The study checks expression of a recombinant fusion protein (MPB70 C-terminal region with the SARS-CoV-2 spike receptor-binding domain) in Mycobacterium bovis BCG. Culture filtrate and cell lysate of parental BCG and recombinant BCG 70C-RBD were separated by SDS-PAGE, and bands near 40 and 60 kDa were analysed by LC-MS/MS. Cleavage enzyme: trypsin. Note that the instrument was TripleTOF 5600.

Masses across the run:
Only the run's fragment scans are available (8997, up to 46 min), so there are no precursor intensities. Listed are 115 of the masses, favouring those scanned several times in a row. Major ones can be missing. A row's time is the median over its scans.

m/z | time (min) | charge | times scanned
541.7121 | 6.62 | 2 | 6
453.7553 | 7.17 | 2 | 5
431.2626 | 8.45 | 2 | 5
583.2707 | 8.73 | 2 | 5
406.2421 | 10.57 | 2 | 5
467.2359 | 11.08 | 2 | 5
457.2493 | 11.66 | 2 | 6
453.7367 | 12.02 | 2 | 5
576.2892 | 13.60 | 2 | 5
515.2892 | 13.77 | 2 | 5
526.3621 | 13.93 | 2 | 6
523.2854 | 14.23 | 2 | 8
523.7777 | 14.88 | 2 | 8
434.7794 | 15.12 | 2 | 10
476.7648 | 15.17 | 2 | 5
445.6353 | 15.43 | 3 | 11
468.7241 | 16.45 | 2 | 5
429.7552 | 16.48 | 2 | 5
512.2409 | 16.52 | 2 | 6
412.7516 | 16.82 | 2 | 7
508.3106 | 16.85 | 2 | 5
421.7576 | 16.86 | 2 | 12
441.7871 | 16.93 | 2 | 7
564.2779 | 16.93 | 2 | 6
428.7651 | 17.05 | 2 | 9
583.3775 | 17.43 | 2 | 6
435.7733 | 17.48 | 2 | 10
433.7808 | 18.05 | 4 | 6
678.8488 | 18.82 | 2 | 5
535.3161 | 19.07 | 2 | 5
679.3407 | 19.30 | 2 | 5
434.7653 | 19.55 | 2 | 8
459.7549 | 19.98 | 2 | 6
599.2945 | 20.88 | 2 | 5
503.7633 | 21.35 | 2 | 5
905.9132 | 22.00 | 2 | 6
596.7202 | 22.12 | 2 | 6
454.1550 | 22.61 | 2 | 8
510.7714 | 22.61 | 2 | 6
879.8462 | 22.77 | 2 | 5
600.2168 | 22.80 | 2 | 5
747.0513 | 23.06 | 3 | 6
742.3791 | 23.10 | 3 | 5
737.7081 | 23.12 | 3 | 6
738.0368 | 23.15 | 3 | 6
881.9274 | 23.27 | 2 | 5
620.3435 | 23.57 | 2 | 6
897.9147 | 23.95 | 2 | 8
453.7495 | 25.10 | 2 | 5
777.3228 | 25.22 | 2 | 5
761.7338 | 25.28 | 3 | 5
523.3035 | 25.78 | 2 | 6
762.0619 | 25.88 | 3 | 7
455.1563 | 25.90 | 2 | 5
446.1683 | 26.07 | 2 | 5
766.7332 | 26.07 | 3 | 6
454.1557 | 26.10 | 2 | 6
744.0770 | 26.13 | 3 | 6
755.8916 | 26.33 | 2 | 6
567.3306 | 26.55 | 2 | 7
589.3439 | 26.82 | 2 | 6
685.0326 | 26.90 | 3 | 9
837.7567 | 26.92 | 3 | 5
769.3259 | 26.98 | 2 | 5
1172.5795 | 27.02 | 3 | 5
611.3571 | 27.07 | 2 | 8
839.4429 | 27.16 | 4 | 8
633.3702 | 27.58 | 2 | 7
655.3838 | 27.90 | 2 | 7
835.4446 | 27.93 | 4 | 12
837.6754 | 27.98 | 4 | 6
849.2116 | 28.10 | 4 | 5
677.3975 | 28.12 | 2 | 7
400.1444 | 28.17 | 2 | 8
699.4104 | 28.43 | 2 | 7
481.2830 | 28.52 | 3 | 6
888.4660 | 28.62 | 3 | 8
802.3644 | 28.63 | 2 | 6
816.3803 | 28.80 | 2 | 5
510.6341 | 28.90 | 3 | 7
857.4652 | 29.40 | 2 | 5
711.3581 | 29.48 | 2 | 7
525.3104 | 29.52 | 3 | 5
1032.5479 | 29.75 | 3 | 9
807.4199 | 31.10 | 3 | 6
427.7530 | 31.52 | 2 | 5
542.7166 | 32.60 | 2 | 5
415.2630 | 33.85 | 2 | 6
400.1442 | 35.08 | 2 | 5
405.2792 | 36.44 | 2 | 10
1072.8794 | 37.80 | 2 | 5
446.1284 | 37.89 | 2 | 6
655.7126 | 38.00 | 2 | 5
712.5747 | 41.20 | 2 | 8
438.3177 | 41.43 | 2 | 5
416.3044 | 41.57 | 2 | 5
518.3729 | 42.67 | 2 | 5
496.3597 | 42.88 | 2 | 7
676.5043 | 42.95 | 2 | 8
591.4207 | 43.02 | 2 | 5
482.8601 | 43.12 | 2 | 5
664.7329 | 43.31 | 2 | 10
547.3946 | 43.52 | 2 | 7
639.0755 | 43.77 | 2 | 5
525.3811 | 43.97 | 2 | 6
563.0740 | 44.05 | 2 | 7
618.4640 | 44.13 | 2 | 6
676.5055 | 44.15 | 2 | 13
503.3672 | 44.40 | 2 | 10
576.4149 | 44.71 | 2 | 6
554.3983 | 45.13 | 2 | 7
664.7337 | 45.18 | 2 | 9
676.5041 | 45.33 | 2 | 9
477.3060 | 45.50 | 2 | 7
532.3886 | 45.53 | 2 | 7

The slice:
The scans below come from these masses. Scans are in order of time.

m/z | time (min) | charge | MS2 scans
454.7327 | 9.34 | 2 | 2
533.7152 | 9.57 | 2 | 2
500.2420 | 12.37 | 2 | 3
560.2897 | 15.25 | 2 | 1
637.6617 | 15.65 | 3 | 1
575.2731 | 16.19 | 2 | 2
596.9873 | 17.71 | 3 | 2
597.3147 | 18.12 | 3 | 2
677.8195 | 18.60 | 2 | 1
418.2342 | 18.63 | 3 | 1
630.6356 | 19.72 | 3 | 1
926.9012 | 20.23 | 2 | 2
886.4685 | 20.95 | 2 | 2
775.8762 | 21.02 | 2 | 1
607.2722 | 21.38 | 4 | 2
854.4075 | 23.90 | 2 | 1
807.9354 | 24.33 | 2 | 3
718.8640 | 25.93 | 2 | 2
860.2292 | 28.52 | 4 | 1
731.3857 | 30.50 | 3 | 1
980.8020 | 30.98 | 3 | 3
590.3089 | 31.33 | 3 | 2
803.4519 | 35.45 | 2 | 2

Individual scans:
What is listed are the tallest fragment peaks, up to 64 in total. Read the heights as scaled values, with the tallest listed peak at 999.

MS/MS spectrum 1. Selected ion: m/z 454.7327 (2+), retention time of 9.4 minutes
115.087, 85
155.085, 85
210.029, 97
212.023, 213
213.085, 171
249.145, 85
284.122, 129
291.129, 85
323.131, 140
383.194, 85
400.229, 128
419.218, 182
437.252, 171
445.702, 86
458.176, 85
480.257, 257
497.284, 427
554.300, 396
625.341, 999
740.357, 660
Hits: {"APDAGPPQR": 0.99}
Interpreted peaks:
| m/z | ion |
|---|---|
| 213.09 | int. PD |
| 249.15 | y4 2+ |
| 284.12 | b3 |
| 400.23 | y3 |
| 419.22 | y8 2+ |
| 480.26 | y4-NH3 |
| 497.28 | y4 |
| 554.30 | y5 |
| 625.34 | y6 |
| 740.36 | y7 |

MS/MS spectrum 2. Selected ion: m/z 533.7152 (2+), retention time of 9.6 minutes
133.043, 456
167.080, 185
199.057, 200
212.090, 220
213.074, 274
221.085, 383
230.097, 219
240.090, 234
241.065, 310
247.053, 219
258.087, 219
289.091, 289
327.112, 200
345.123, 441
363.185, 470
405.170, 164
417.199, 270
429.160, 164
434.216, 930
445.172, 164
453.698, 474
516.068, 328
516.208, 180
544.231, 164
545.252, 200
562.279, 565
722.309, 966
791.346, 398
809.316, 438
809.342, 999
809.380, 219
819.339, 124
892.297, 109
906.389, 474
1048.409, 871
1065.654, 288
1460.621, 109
Hits: {"C(cam)PSC(cam)QAGMR": 0.99}
Interpreted peaks:
| m/z | ion |
|---|---|
| 133.04 | a1 |
| 230.10 | a2 |
| 258.09 | b2 |
| 327.11 | b3-H2O |
| 345.12 | b3 |
| 363.19 | y3 |
| 405.17 | y7 2+ |
| 417.20 | y4-NH3 |
| 434.22 | y4 |
| 453.70 | y8 2+ |
| 545.25 | y5-NH3 |
| 562.28 | y5 |
| 722.31 | y6 |
| 809.34 | y7 |
| 892.30 | b8 |
| 906.39 | y8 |

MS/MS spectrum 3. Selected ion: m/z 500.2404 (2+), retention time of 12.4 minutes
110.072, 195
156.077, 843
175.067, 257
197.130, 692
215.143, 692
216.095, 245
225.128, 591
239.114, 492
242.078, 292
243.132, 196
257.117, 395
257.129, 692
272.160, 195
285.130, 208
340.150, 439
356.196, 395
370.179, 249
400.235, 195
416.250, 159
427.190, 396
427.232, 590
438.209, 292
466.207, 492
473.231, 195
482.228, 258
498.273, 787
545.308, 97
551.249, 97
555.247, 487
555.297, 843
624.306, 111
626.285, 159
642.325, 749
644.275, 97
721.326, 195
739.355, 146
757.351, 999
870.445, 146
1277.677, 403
Hits: {"ELDSGAAVTH": 0.99}
Interpreted peaks:
| m/z | ion |
|---|---|
| 110.07 | Imm-H |
| 156.08 | y1 |
| 215.14 | a2 |
| 225.13 | b2-H2O |
| 239.11 | y2-H2O |
| 243.13 | b2 |
| 257.13 | y2 |
| 272.16 | int. AVT |
| 340.15 | b3-H2O |
| 356.20 | y3 |
| 370.18 | y8-H2O 2+ |
| 427.19 | b4-H2O |
| 427.23 | y4 |
| 498.27 | y5 |
| 555.25 | b6-H2O |
| 555.30 | y6 |
| 624.31 | y7-H2O |
| 626.29 | b7-H2O |
| 642.33 | y7 |
| 739.36 | y8-H2O |
| 757.35 | y8 |
| 870.45 | y9 |

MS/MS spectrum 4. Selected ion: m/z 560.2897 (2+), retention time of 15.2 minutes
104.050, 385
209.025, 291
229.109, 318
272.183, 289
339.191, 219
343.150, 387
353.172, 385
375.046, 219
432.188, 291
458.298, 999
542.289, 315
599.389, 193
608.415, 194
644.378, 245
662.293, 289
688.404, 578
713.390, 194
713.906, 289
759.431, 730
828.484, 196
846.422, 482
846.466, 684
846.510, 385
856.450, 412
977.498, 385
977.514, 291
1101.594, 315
Hits: no confident match

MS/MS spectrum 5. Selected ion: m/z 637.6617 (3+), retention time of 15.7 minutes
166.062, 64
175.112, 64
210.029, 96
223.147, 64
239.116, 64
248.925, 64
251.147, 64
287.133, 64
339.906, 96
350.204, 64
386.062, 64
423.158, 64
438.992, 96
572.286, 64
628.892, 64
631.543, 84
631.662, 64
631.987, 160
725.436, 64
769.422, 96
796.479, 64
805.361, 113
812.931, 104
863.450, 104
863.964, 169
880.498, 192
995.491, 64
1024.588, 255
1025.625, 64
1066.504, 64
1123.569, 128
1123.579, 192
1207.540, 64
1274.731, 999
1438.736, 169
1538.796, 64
Hits: {"GQTSVTTIGADGHAQQALR": 0.90}
Interpreted peaks:
| m/z | ion |
|---|---|
| 287.13 | b3 |
| 631.66 | parent-H2O 3+ |
| 631.99 | parent-NH3 3+ |
| 769.42 | y15 2+ |
| 812.93 | y16 2+ |
| 863.45 | y17 2+ |
| 995.49 | y9 |
| 1123.57 | y11 |
| 1438.74 | y14 |

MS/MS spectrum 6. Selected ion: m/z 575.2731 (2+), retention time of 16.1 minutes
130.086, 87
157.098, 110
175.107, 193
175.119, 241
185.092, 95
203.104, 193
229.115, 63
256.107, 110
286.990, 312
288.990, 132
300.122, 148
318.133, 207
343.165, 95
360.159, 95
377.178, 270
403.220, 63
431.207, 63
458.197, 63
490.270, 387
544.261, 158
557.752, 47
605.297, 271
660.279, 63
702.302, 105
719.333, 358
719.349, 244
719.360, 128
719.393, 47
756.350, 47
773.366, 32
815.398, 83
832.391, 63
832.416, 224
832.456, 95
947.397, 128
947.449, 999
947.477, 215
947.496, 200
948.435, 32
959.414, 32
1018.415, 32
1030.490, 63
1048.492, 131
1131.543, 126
Hits: {"TTDLNDLSDR": 0.99}
Interpreted peaks:
| m/z | ion |
|---|---|
| 175.11 | a2 |
| 175.12 | y1 |
| 185.09 | b2-H2O |
| 203.10 | b2 |
| 300.12 | b3-H2O |
| 318.13 | b3 |
| 343.17 | int. DLN |
| 377.18 | y3 |
| 403.22 | a4 |
| 431.21 | b4 |
| 490.27 | y4 |
| 605.30 | y5 |
| 660.28 | b6 |
| 702.30 | y6-NH3 |
| 719.33 | y6 |
| 756.35 | b7-NH3 |
| 773.37 | b7 |
| 815.40 | y7-NH3 |
| 832.42 | y7 |
| 947.45 | y8 |
| 1030.49 | y9-H2O |
| 1048.49 | y9 |

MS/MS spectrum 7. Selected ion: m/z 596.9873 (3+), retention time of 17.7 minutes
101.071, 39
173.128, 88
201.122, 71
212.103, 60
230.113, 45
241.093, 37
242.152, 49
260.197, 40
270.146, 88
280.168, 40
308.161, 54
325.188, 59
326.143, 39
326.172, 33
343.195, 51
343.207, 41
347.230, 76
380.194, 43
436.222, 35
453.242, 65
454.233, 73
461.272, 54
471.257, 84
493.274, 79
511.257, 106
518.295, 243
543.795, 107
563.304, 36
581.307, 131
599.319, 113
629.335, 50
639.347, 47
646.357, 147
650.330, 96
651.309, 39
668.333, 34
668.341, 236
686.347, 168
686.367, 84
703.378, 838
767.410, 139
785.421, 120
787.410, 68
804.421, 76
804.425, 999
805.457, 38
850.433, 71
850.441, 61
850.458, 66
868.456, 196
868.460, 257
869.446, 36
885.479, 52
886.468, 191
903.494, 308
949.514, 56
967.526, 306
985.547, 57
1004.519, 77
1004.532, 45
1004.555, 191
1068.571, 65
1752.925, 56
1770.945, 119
Hits: {"QTLQGASVTVTGQGNSLK": 0.99}
Interpreted peaks:
| m/z | ion |
|---|---|
| 101.07 | a1 |
| 173.13 | int. VT-CO |
| 201.12 | int. VT |
| 212.10 | b2-H2O |
| 230.11 | b2 |
| 242.15 | int. LQ |
| 260.20 | y2 |
| 325.19 | b3-H2O |
| 326.17 | b3-NH3 |
| 343.20 | b3 |
| 347.23 | y3 |
| 453.24 | b4-H2O |
| 454.23 | b4-NH3 |
| 461.27 | y4 |
| 471.26 | b4 |
| 511.26 | b5-NH3 |
| 518.30 | y5 |
| 543.80 | y11-NH3 2+ |
| 581.31 | b6-H2O |
| 599.32 | b6 |
| 629.34 | y6-NH3 |
| 646.36 | y6 |
| 668.33 | b7-H2O |
| 686.35 | b7 |
| 703.38 | y7 |
| 767.41 | b8-H2O |
| 785.42 | b8 |
| 804.42 | y8 |
| 868.46 | b9-H2O |
| 869.45 | b9-NH3 |
| 885.48 | y9-H2O |
| 886.47 | b9 |
| 903.49 | y9 |
| 967.53 | b10-H2O |
| 985.55 | b10 |
| 1004.53 | y10 |
| 1068.57 | b11-H2O |

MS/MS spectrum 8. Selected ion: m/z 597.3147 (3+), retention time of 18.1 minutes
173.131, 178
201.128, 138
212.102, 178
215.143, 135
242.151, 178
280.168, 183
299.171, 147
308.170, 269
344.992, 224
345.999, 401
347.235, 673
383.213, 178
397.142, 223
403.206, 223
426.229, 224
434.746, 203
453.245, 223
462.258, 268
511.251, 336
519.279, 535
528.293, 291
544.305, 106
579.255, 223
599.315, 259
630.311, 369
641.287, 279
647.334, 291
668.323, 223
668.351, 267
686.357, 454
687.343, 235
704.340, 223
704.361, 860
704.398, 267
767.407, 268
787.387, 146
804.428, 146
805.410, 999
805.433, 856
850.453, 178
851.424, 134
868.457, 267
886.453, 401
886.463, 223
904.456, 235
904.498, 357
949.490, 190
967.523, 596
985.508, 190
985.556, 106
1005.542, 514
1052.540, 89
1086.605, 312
Compared with scan 7, the neutral mass is about 0.98 Da heavier. The peaks in common include that scan's b6, b7, b9 and y3. Shifted by that mass: that scan's y4 to 462.26, y5 to 519.28, y6 to 647.33, y7 to 704.36, y8 to 805.41.
Hits: {"QTLQGASVTVTGQGN(deam)SLK": 0.98}
Interpreted peaks:
| m/z | ion |
|---|---|
| 212.10 | b2-H2O |
| 242.15 | int. LQ |
| 299.17 | int. LQG |
| 347.24 | y3 |
| 403.21 | y8 2+ |
| 453.25 | b4-H2O |
| 462.26 | y4 |
| 511.25 | b5-NH3 |
| 519.28 | y5 |
| 599.32 | b6 |
| 630.31 | y6-NH3 |
| 647.33 | y6 |
| 686.36 | b7 |
| 687.34 | y7-NH3 |
| 704.36 | y7 |
| 767.41 | b8-H2O |
| 787.39 | y8-H2O |
| 805.41 | y8 |
| 868.46 | b9-H2O |
| 886.46 | b9 |
| 967.52 | b10-H2O |

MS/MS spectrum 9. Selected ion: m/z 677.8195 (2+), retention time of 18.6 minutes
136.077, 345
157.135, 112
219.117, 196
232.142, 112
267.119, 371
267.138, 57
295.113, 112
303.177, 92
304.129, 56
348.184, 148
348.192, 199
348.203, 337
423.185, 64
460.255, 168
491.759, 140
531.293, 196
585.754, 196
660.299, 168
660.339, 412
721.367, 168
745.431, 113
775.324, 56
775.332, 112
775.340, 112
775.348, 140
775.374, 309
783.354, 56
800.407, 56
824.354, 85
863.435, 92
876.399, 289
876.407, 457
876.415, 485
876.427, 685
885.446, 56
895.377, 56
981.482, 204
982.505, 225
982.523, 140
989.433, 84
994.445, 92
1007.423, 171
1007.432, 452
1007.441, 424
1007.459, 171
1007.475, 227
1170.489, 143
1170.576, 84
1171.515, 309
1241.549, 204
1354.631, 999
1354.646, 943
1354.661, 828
Hits: {"LAYMTDEAVEGR": 0.99}
Interpreted peaks:
| m/z | ion |
|---|---|
| 136.08 | Imm-Y |
| 157.14 | a2 |
| 232.14 | y2 |
| 348.19 | b3 |
| 460.26 | y4 |
| 531.29 | y5 |
| 585.75 | y10 2+ |
| 660.34 | y6 |
| 775.35 | y7 |
| 824.35 | b7 |
| 876.41 | y8 |
| 895.38 | b8 |
| 989.43 | y9-H2O |
| 994.45 | b9 |
| 1007.44 | y9 |
| 1170.49 | y10 |
| 1241.55 | y11 |
| 1354.63 | parent |

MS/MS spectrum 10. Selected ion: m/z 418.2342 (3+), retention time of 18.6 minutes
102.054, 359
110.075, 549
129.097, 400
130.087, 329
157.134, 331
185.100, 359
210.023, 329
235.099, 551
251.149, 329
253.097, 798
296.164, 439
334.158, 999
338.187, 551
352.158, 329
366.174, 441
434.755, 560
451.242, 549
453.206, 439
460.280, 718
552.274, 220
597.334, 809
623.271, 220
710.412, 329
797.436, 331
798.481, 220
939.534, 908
Hits: {"EAIAASIHDVVK": 0.99}
Interpreted peaks:
| m/z | ion |
|---|---|
| 102.05 | a1 |
| 130.09 | y1-NH3 |
| 296.16 | b3-H2O |
| 434.76 | y8 2+ |
| 460.28 | y4 |
| 597.33 | y5 |
| 710.41 | y6 |
| 797.44 | y7 |
| 939.53 | y9 |

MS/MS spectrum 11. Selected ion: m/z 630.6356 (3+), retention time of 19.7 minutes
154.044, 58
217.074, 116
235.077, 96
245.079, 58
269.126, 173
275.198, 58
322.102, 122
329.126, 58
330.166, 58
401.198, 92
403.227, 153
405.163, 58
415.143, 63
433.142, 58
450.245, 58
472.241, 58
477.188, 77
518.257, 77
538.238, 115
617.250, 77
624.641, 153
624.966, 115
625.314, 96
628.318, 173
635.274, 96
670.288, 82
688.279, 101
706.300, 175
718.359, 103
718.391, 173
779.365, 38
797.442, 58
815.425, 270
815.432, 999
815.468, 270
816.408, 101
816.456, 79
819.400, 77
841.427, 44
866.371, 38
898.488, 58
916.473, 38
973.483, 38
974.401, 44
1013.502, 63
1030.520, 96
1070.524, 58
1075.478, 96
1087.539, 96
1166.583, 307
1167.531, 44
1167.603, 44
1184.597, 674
Hits: {"SM(ox)SELAAPGNTPSLDEVR": 0.99}
Interpreted peaks:
| m/z | ion |
|---|---|
| 235.08 | b2 |
| 245.08 | int. DE |
| 269.13 | int. PGN |
| 322.10 | b3 |
| 330.17 | int. SEL |
| 403.23 | y3 |
| 433.14 | b4-H2O |
| 518.26 | y4 |
| 617.25 | b6-H2O |
| 624.64 | parent-H2O 3+ |
| 624.97 | parent-NH3 3+ |
| 628.32 | y12 2+ |
| 635.27 | b6 |
| 706.30 | b7 |
| 718.36 | y6 |
| 815.43 | y7 |
| 819.40 | y16-H2O 2+ |
| 916.47 | y8 |
| 1013.50 | y9-NH3 |
| 1030.52 | y9 |
| 1070.52 | y10-NH3 |
| 1075.48 | b11 |
| 1087.54 | y10 |
| 1166.58 | y11-H2O |
| 1184.60 | y11 |

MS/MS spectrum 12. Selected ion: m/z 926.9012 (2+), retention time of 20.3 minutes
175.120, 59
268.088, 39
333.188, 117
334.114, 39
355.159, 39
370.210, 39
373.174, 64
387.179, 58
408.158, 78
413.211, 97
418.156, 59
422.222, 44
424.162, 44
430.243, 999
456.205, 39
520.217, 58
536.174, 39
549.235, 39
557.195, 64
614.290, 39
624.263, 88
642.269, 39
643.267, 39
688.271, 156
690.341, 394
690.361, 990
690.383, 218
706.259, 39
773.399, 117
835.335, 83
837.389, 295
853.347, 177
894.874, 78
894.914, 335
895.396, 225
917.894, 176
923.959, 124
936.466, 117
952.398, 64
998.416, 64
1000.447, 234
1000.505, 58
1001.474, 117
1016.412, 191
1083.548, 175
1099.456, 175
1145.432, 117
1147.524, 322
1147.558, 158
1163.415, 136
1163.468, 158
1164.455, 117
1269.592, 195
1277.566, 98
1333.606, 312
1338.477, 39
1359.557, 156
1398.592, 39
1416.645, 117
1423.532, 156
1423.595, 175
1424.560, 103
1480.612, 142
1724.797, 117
Hits: {"LGSDM(ox)GEFYM(ox)PYPGTR": 0.99}
Interpreted peaks:
| m/z | ion |
|---|---|
| 175.12 | y1 |
| 333.19 | y3 |
| 355.16 | b4-H2O |
| 373.17 | b4 |
| 408.16 | int. YM(ox)P |
| 413.21 | y4-NH3 |
| 430.24 | y4 |
| 520.22 | b5 |
| 688.27 | b7-H2O |
| 690.36 | y6 |
| 706.26 | b7 |
| 773.40 | y7-CH4SO |
| 835.34 | b8-H2O |
| 837.39 | y7 |
| 853.35 | b8 |
| 917.89 | parent-H2O 2+ |
| 936.47 | y8-CH4SO |
| 1000.45 | y8 |
| 1016.41 | b9 |
| 1145.43 | b10-H2O |
| 1147.52 | y9 |
| 1269.59 | y11-CH4SO |
| 1333.61 | y11 |
| 1359.56 | b12-CH4SO |
| 1423.53 | b12 |
| 1480.61 | y12 |

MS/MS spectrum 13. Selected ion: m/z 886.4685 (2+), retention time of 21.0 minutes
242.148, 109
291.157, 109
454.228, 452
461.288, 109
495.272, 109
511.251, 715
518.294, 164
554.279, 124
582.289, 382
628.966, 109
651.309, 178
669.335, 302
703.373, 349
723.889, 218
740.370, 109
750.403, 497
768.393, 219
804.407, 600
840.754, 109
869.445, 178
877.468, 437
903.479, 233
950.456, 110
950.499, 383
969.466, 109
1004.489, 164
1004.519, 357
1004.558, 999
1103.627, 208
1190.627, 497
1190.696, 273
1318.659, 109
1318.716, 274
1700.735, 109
Against scan 7, the neutral mass is about 17.02 Da lighter. Recurring here: scan 7's y5, y7, y8, y9 and y10. Moved by the same mass: that scan's b4 to 454.23, b6 to 582.29, b8 to 768.39, b9 to 869.45.
Hits: {"(pyro)-QTLQGASVTVTGQGNSLK": 0.99}
Interpreted peaks:
| m/z | ion |
|---|---|
| 242.15 | int. LQ |
| 454.23 | b4 |
| 511.25 | b5 |
| 518.29 | y5 |
| 582.29 | b6 |
| 651.31 | b7-H2O |
| 703.37 | y7 |
| 723.89 | y15 2+ |
| 768.39 | b8 |
| 804.41 | y8 |
| 869.45 | b9 |
| 877.47 | parent-H2O 2+ |
| 903.48 | y9 |
| 950.50 | b10-H2O |
| 1004.52 | y10 |
| 1103.63 | y11 |
| 1190.63 | y12 |
| 1318.72 | y14 |

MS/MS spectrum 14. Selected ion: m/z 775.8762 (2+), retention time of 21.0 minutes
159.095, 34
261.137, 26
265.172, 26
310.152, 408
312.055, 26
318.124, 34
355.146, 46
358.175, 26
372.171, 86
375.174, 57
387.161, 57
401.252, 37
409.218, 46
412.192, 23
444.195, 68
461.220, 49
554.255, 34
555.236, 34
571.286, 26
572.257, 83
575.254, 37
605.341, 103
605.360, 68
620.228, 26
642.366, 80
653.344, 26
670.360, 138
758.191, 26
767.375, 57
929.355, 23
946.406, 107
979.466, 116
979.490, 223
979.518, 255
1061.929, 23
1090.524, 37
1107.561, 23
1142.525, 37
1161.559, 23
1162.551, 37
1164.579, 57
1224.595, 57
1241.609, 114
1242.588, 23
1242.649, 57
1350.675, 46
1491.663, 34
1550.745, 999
Hits: {"AEWGQPNYPVVPGH": 0.99}
Interpreted peaks:
| m/z | ion |
|---|---|
| 310.15 | y3 |
| 387.16 | b3 |
| 409.22 | y4 |
| 444.20 | b4 |
| 571.29 | int. PNYPV |
| 572.26 | b5 |
| 605.34 | y6 |
| 670.36 | int. PNYPVV |
| 767.38 | parent-NH3 2+ |
| 946.41 | b8 |
| 979.49 | y9 |
| 1090.52 | y10-NH3 |
| 1107.56 | y10 |
| 1142.53 | b10 |
| 1164.58 | y11 |
| 1241.61 | b11 |
| 1350.68 | y12 |
| 1550.75 | parent |

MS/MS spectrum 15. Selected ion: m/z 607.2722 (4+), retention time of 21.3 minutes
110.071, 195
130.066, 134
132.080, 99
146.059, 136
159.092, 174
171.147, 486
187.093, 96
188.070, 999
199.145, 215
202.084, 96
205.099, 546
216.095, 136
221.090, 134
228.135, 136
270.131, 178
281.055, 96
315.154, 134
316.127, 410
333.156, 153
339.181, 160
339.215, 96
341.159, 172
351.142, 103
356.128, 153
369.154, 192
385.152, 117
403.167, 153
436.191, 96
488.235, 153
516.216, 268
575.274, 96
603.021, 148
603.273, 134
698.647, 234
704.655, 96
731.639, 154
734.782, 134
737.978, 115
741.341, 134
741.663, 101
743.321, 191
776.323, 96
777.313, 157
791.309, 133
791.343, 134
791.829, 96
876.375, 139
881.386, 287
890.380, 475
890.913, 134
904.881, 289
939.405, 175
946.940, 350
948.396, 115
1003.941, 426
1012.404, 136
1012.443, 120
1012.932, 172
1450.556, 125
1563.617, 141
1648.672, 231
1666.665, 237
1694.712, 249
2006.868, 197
Hits: no peptide assigned

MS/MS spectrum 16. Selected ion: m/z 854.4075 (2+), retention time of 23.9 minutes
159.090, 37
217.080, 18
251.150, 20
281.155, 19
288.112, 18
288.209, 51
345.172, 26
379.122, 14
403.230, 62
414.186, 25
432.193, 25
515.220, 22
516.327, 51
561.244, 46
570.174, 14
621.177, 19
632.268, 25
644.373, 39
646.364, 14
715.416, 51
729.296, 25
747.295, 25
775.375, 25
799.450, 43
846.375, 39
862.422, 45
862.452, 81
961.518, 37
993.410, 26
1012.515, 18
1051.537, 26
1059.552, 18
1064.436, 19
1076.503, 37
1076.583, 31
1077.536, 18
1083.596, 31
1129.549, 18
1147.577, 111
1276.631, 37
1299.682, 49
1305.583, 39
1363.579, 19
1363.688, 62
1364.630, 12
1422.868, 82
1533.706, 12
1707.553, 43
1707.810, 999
Hits: {"TGWSEADVM(ox)AQIDLR": 0.99}
Interpreted peaks:
| m/z | ion |
|---|---|
| 159.09 | Imm-W |
| 288.21 | y2 |
| 403.23 | y3 |
| 414.19 | b4-H2O |
| 432.19 | b4 |
| 561.24 | b5 |
| 632.27 | b6 |
| 644.37 | y5 |
| 715.42 | y6 |
| 729.30 | b7-H2O |
| 747.30 | b7 |
| 775.38 | y13 2+ |
| 846.38 | b8 |
| 862.45 | y7 |
| 961.52 | y8 |
| 993.41 | b9 |
| 1064.44 | b10 |
| 1129.55 | y10-H2O |
| 1147.58 | y10 |
| 1276.63 | y11 |
| 1305.58 | b12 |
| 1533.71 | b14 |
| 1707.81 | parent |

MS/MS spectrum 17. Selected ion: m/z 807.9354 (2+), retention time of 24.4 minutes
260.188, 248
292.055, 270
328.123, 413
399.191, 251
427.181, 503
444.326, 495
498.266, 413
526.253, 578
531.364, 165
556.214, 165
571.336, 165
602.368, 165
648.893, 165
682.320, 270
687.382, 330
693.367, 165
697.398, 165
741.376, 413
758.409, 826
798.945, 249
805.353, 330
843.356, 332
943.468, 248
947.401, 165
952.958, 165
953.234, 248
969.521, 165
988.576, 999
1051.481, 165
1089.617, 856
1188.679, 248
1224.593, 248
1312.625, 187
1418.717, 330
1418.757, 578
Hits: {"VPDDVTSEVAASALLK": 0.90}
Interpreted peaks:
| m/z | ion |
|---|---|
| 399.19 | a4 |
| 427.18 | b4 |
| 444.33 | y4 |
| 526.25 | b5 |
| 758.41 | y15 2+ |
| 843.36 | b8 |
| 988.58 | y10 |
| 1089.62 | y11 |
| 1188.68 | y12 |
| 1224.59 | b13-H2O |
| 1418.76 | y14 |

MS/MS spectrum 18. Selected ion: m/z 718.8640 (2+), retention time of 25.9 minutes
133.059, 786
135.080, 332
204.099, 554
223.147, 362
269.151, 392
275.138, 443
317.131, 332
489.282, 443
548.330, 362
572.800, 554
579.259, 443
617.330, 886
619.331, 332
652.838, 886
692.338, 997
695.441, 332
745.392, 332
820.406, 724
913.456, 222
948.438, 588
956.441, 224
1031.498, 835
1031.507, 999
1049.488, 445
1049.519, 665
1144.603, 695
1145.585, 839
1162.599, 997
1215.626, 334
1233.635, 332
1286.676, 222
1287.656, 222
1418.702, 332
Hits: no confident match

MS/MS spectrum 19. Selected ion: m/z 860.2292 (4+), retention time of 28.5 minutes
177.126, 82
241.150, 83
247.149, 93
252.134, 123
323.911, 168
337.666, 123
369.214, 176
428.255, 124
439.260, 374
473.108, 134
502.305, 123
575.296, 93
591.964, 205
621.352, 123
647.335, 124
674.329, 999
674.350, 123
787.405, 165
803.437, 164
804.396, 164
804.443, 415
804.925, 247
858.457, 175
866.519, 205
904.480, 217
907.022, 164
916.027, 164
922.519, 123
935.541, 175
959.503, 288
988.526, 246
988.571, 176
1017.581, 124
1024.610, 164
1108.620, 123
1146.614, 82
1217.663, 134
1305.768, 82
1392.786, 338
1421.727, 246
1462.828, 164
Hits: {"DPLLPPPPIPAPVSAPATVPPVQNLTALPGGSSNR": 0.90}
Interpreted peaks:
| m/z | ion |
|---|---|
| 337.67 | y7 2+ |
| 369.21 | int. PATV |
| 439.26 | b4 |
| 502.31 | int. PPPPI |
| 674.33 | y7 |
| 787.41 | y8 |
| 804.44 | y16 2+ |
| 858.46 | y9 |
| 904.48 | y18 2+ |
| 959.50 | y10 |
| 988.53 | y20 2+ |
| 1108.62 | b11 |
| 1462.83 | b15 |

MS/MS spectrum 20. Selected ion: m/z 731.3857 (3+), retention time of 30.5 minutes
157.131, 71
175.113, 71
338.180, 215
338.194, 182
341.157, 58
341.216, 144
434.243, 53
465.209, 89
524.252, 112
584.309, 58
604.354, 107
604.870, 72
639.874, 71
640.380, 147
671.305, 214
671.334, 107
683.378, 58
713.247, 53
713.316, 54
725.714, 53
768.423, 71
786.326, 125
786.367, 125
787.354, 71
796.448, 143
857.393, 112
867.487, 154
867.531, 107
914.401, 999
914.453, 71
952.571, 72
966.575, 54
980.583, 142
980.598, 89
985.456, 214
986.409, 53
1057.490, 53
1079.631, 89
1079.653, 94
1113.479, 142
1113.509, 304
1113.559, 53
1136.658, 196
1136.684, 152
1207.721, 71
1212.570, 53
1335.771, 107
Hits: {"AIGVLGGEVALVGAAGADFADYR": 0.99}
Interpreted peaks:
| m/z | ion |
|---|---|
| 157.13 | a2 |
| 338.18 | y2 |
| 341.22 | b4 |
| 524.25 | y4 |
| 671.31 | y5 |
| 725.71 | parent-NH3 3+ |
| 786.33 | y6 |
| 796.45 | b9 |
| 857.39 | y7 |
| 867.49 | b10 |
| 914.40 | y8 |
| 980.58 | b11 |
| 985.46 | y9 |
| 1079.65 | b12 |
| 1113.51 | y11 |
| 1136.66 | b13 |
| 1207.72 | b14 |
| 1212.57 | y12 |
| 1335.77 | b16 |

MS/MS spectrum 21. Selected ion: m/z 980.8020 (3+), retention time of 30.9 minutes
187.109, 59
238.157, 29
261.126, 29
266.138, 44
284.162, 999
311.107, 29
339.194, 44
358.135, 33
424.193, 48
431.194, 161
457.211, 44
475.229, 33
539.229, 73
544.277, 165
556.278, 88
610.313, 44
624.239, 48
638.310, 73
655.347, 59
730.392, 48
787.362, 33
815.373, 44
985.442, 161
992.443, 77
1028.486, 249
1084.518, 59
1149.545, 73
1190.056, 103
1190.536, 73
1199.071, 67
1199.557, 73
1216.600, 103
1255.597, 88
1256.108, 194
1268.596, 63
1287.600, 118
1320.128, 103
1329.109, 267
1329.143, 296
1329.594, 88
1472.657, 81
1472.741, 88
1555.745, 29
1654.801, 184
Hits: {"VGNADVVC(cam)GGVSTANATVYM(ox)IDSVLM(ox)PPA": 0.90}
Interpreted peaks:
| m/z | ion |
|---|---|
| 187.11 | y2 |
| 261.13 | int. M(ox)I |
| 284.16 | y3 |
| 311.11 | int. YM(ox) |
| 358.14 | int. GNAD |
| 424.19 | int. YM(ox)I |
| 431.19 | y4 |
| 457.21 | b5 |
| 544.28 | y5 |
| 556.28 | b6 |
| 638.31 | b7-NH3 |
| 655.35 | b7 |
| 730.39 | y7 |
| 815.37 | b8 |
| 1028.49 | b11 |
| 1199.56 | b13-NH3 |
| 1268.60 | y11 |
| 1287.60 | b14 |
| 1472.66 | b16 |
| 1555.75 | b17-H2O |
| 1654.80 | b18-H2O |

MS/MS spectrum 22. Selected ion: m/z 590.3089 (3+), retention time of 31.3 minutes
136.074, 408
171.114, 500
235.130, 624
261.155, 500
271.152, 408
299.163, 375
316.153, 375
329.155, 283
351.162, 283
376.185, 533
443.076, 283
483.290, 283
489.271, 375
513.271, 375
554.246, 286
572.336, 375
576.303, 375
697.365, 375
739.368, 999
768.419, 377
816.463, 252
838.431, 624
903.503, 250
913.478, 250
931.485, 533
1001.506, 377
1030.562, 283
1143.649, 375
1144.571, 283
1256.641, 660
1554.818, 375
Hits: {"DVGAAVLAAYVYSLDNK": 0.99}
Interpreted peaks:
| m/z | ion |
|---|---|
| 136.07 | Imm-Y |
| 171.11 | int. AV |
| 261.16 | y2 |
| 316.15 | int. SLD |
| 376.19 | y3 |
| 489.27 | y4 |
| 513.27 | b6 |
| 576.30 | y5 |
| 739.37 | y6 |
| 768.42 | b9 |
| 838.43 | y7 |
| 903.50 | a10 |
| 913.48 | b10-H2O |
| 931.49 | b10 |
| 1001.51 | y8 |
| 1030.56 | b11 |
| 1256.64 | y11 |
| 1554.82 | y15 |

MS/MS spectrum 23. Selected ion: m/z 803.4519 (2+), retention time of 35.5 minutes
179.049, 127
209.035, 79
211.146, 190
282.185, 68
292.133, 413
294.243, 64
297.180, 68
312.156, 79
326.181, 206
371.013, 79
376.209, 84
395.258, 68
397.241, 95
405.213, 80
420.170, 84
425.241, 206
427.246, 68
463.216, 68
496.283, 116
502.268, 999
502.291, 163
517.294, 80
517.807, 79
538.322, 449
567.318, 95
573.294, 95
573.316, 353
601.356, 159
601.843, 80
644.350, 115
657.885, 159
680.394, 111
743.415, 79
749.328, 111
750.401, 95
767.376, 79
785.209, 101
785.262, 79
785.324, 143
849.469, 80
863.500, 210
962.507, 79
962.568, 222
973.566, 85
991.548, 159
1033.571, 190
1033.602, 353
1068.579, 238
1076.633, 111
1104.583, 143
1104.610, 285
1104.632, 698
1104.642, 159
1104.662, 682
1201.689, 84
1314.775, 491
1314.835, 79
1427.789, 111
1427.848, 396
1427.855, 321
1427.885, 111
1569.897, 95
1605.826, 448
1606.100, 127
Hits: {"IPDVLPLDVAAPLLC(cam)": 0.99}
Interpreted peaks:
| m/z | ion |
|---|---|
| 179.05 | y1 |
| 211.15 | b2 |
| 282.19 | int. APL |
| 292.13 | y2 |
| 312.16 | int. PDV |
| 405.21 | y3 |
| 425.24 | b4 |
| 502.27 | y4 |
| 538.32 | b5 |
| 567.32 | int. PLDVAA |
| 573.32 | y5 |
| 644.35 | y6 |
| 743.42 | y7 |
| 863.50 | b8 |
| 962.57 | b9 |
| 1033.60 | b10 |
| 1068.58 | y10 |
| 1076.63 | a11 |
| 1104.63 | b11 |
| 1201.69 | b12 |
| 1314.78 | b13 |
| 1427.85 | b14 |

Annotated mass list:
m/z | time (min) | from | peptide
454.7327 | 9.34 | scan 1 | APDAGPPQR
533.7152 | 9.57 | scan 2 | C(cam)PSC(cam)QAGMR
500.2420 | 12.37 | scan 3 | ELDSGAAVTH
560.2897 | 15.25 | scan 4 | unknown
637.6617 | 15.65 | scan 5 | GQTSVTTIGADGHAQQALR
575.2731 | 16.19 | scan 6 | TTDLNDLSDR
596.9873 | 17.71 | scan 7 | QTLQGASVTVTGQGNSLK
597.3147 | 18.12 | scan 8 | QTLQGASVTVTGQGN(deam)SLK
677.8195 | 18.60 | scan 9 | LAYMTDEAVEGR
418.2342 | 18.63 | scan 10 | EAIAASIHDVVK
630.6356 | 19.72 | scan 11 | SM(ox)SELAAPGNTPSLDEVR
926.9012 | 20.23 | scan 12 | LGSDM(ox)GEFYM(ox)PYPGTR
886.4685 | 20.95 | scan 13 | (pyro)-QTLQGASVTVTGQGNSLK
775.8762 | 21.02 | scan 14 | AEWGQPNYPVVPGH
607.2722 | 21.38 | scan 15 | unknown
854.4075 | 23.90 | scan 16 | TGWSEADVM(ox)AQIDLR
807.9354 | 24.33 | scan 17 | VPDDVTSEVAASALLK
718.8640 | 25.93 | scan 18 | unknown
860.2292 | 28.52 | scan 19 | DPLLPPPPIPAPVSAPATVPPVQNLTALPGGSSNR
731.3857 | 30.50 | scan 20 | AIGVLGGEVALVGAAGADFADYR
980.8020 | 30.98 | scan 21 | VGNADVVC(cam)GGVSTANATVYM(ox)IDSVLM(ox)PPA
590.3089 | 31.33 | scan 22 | DVGAAVLAAYVYSLDNK
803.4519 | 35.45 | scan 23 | IPDVLPLDVAAPLLC(cam)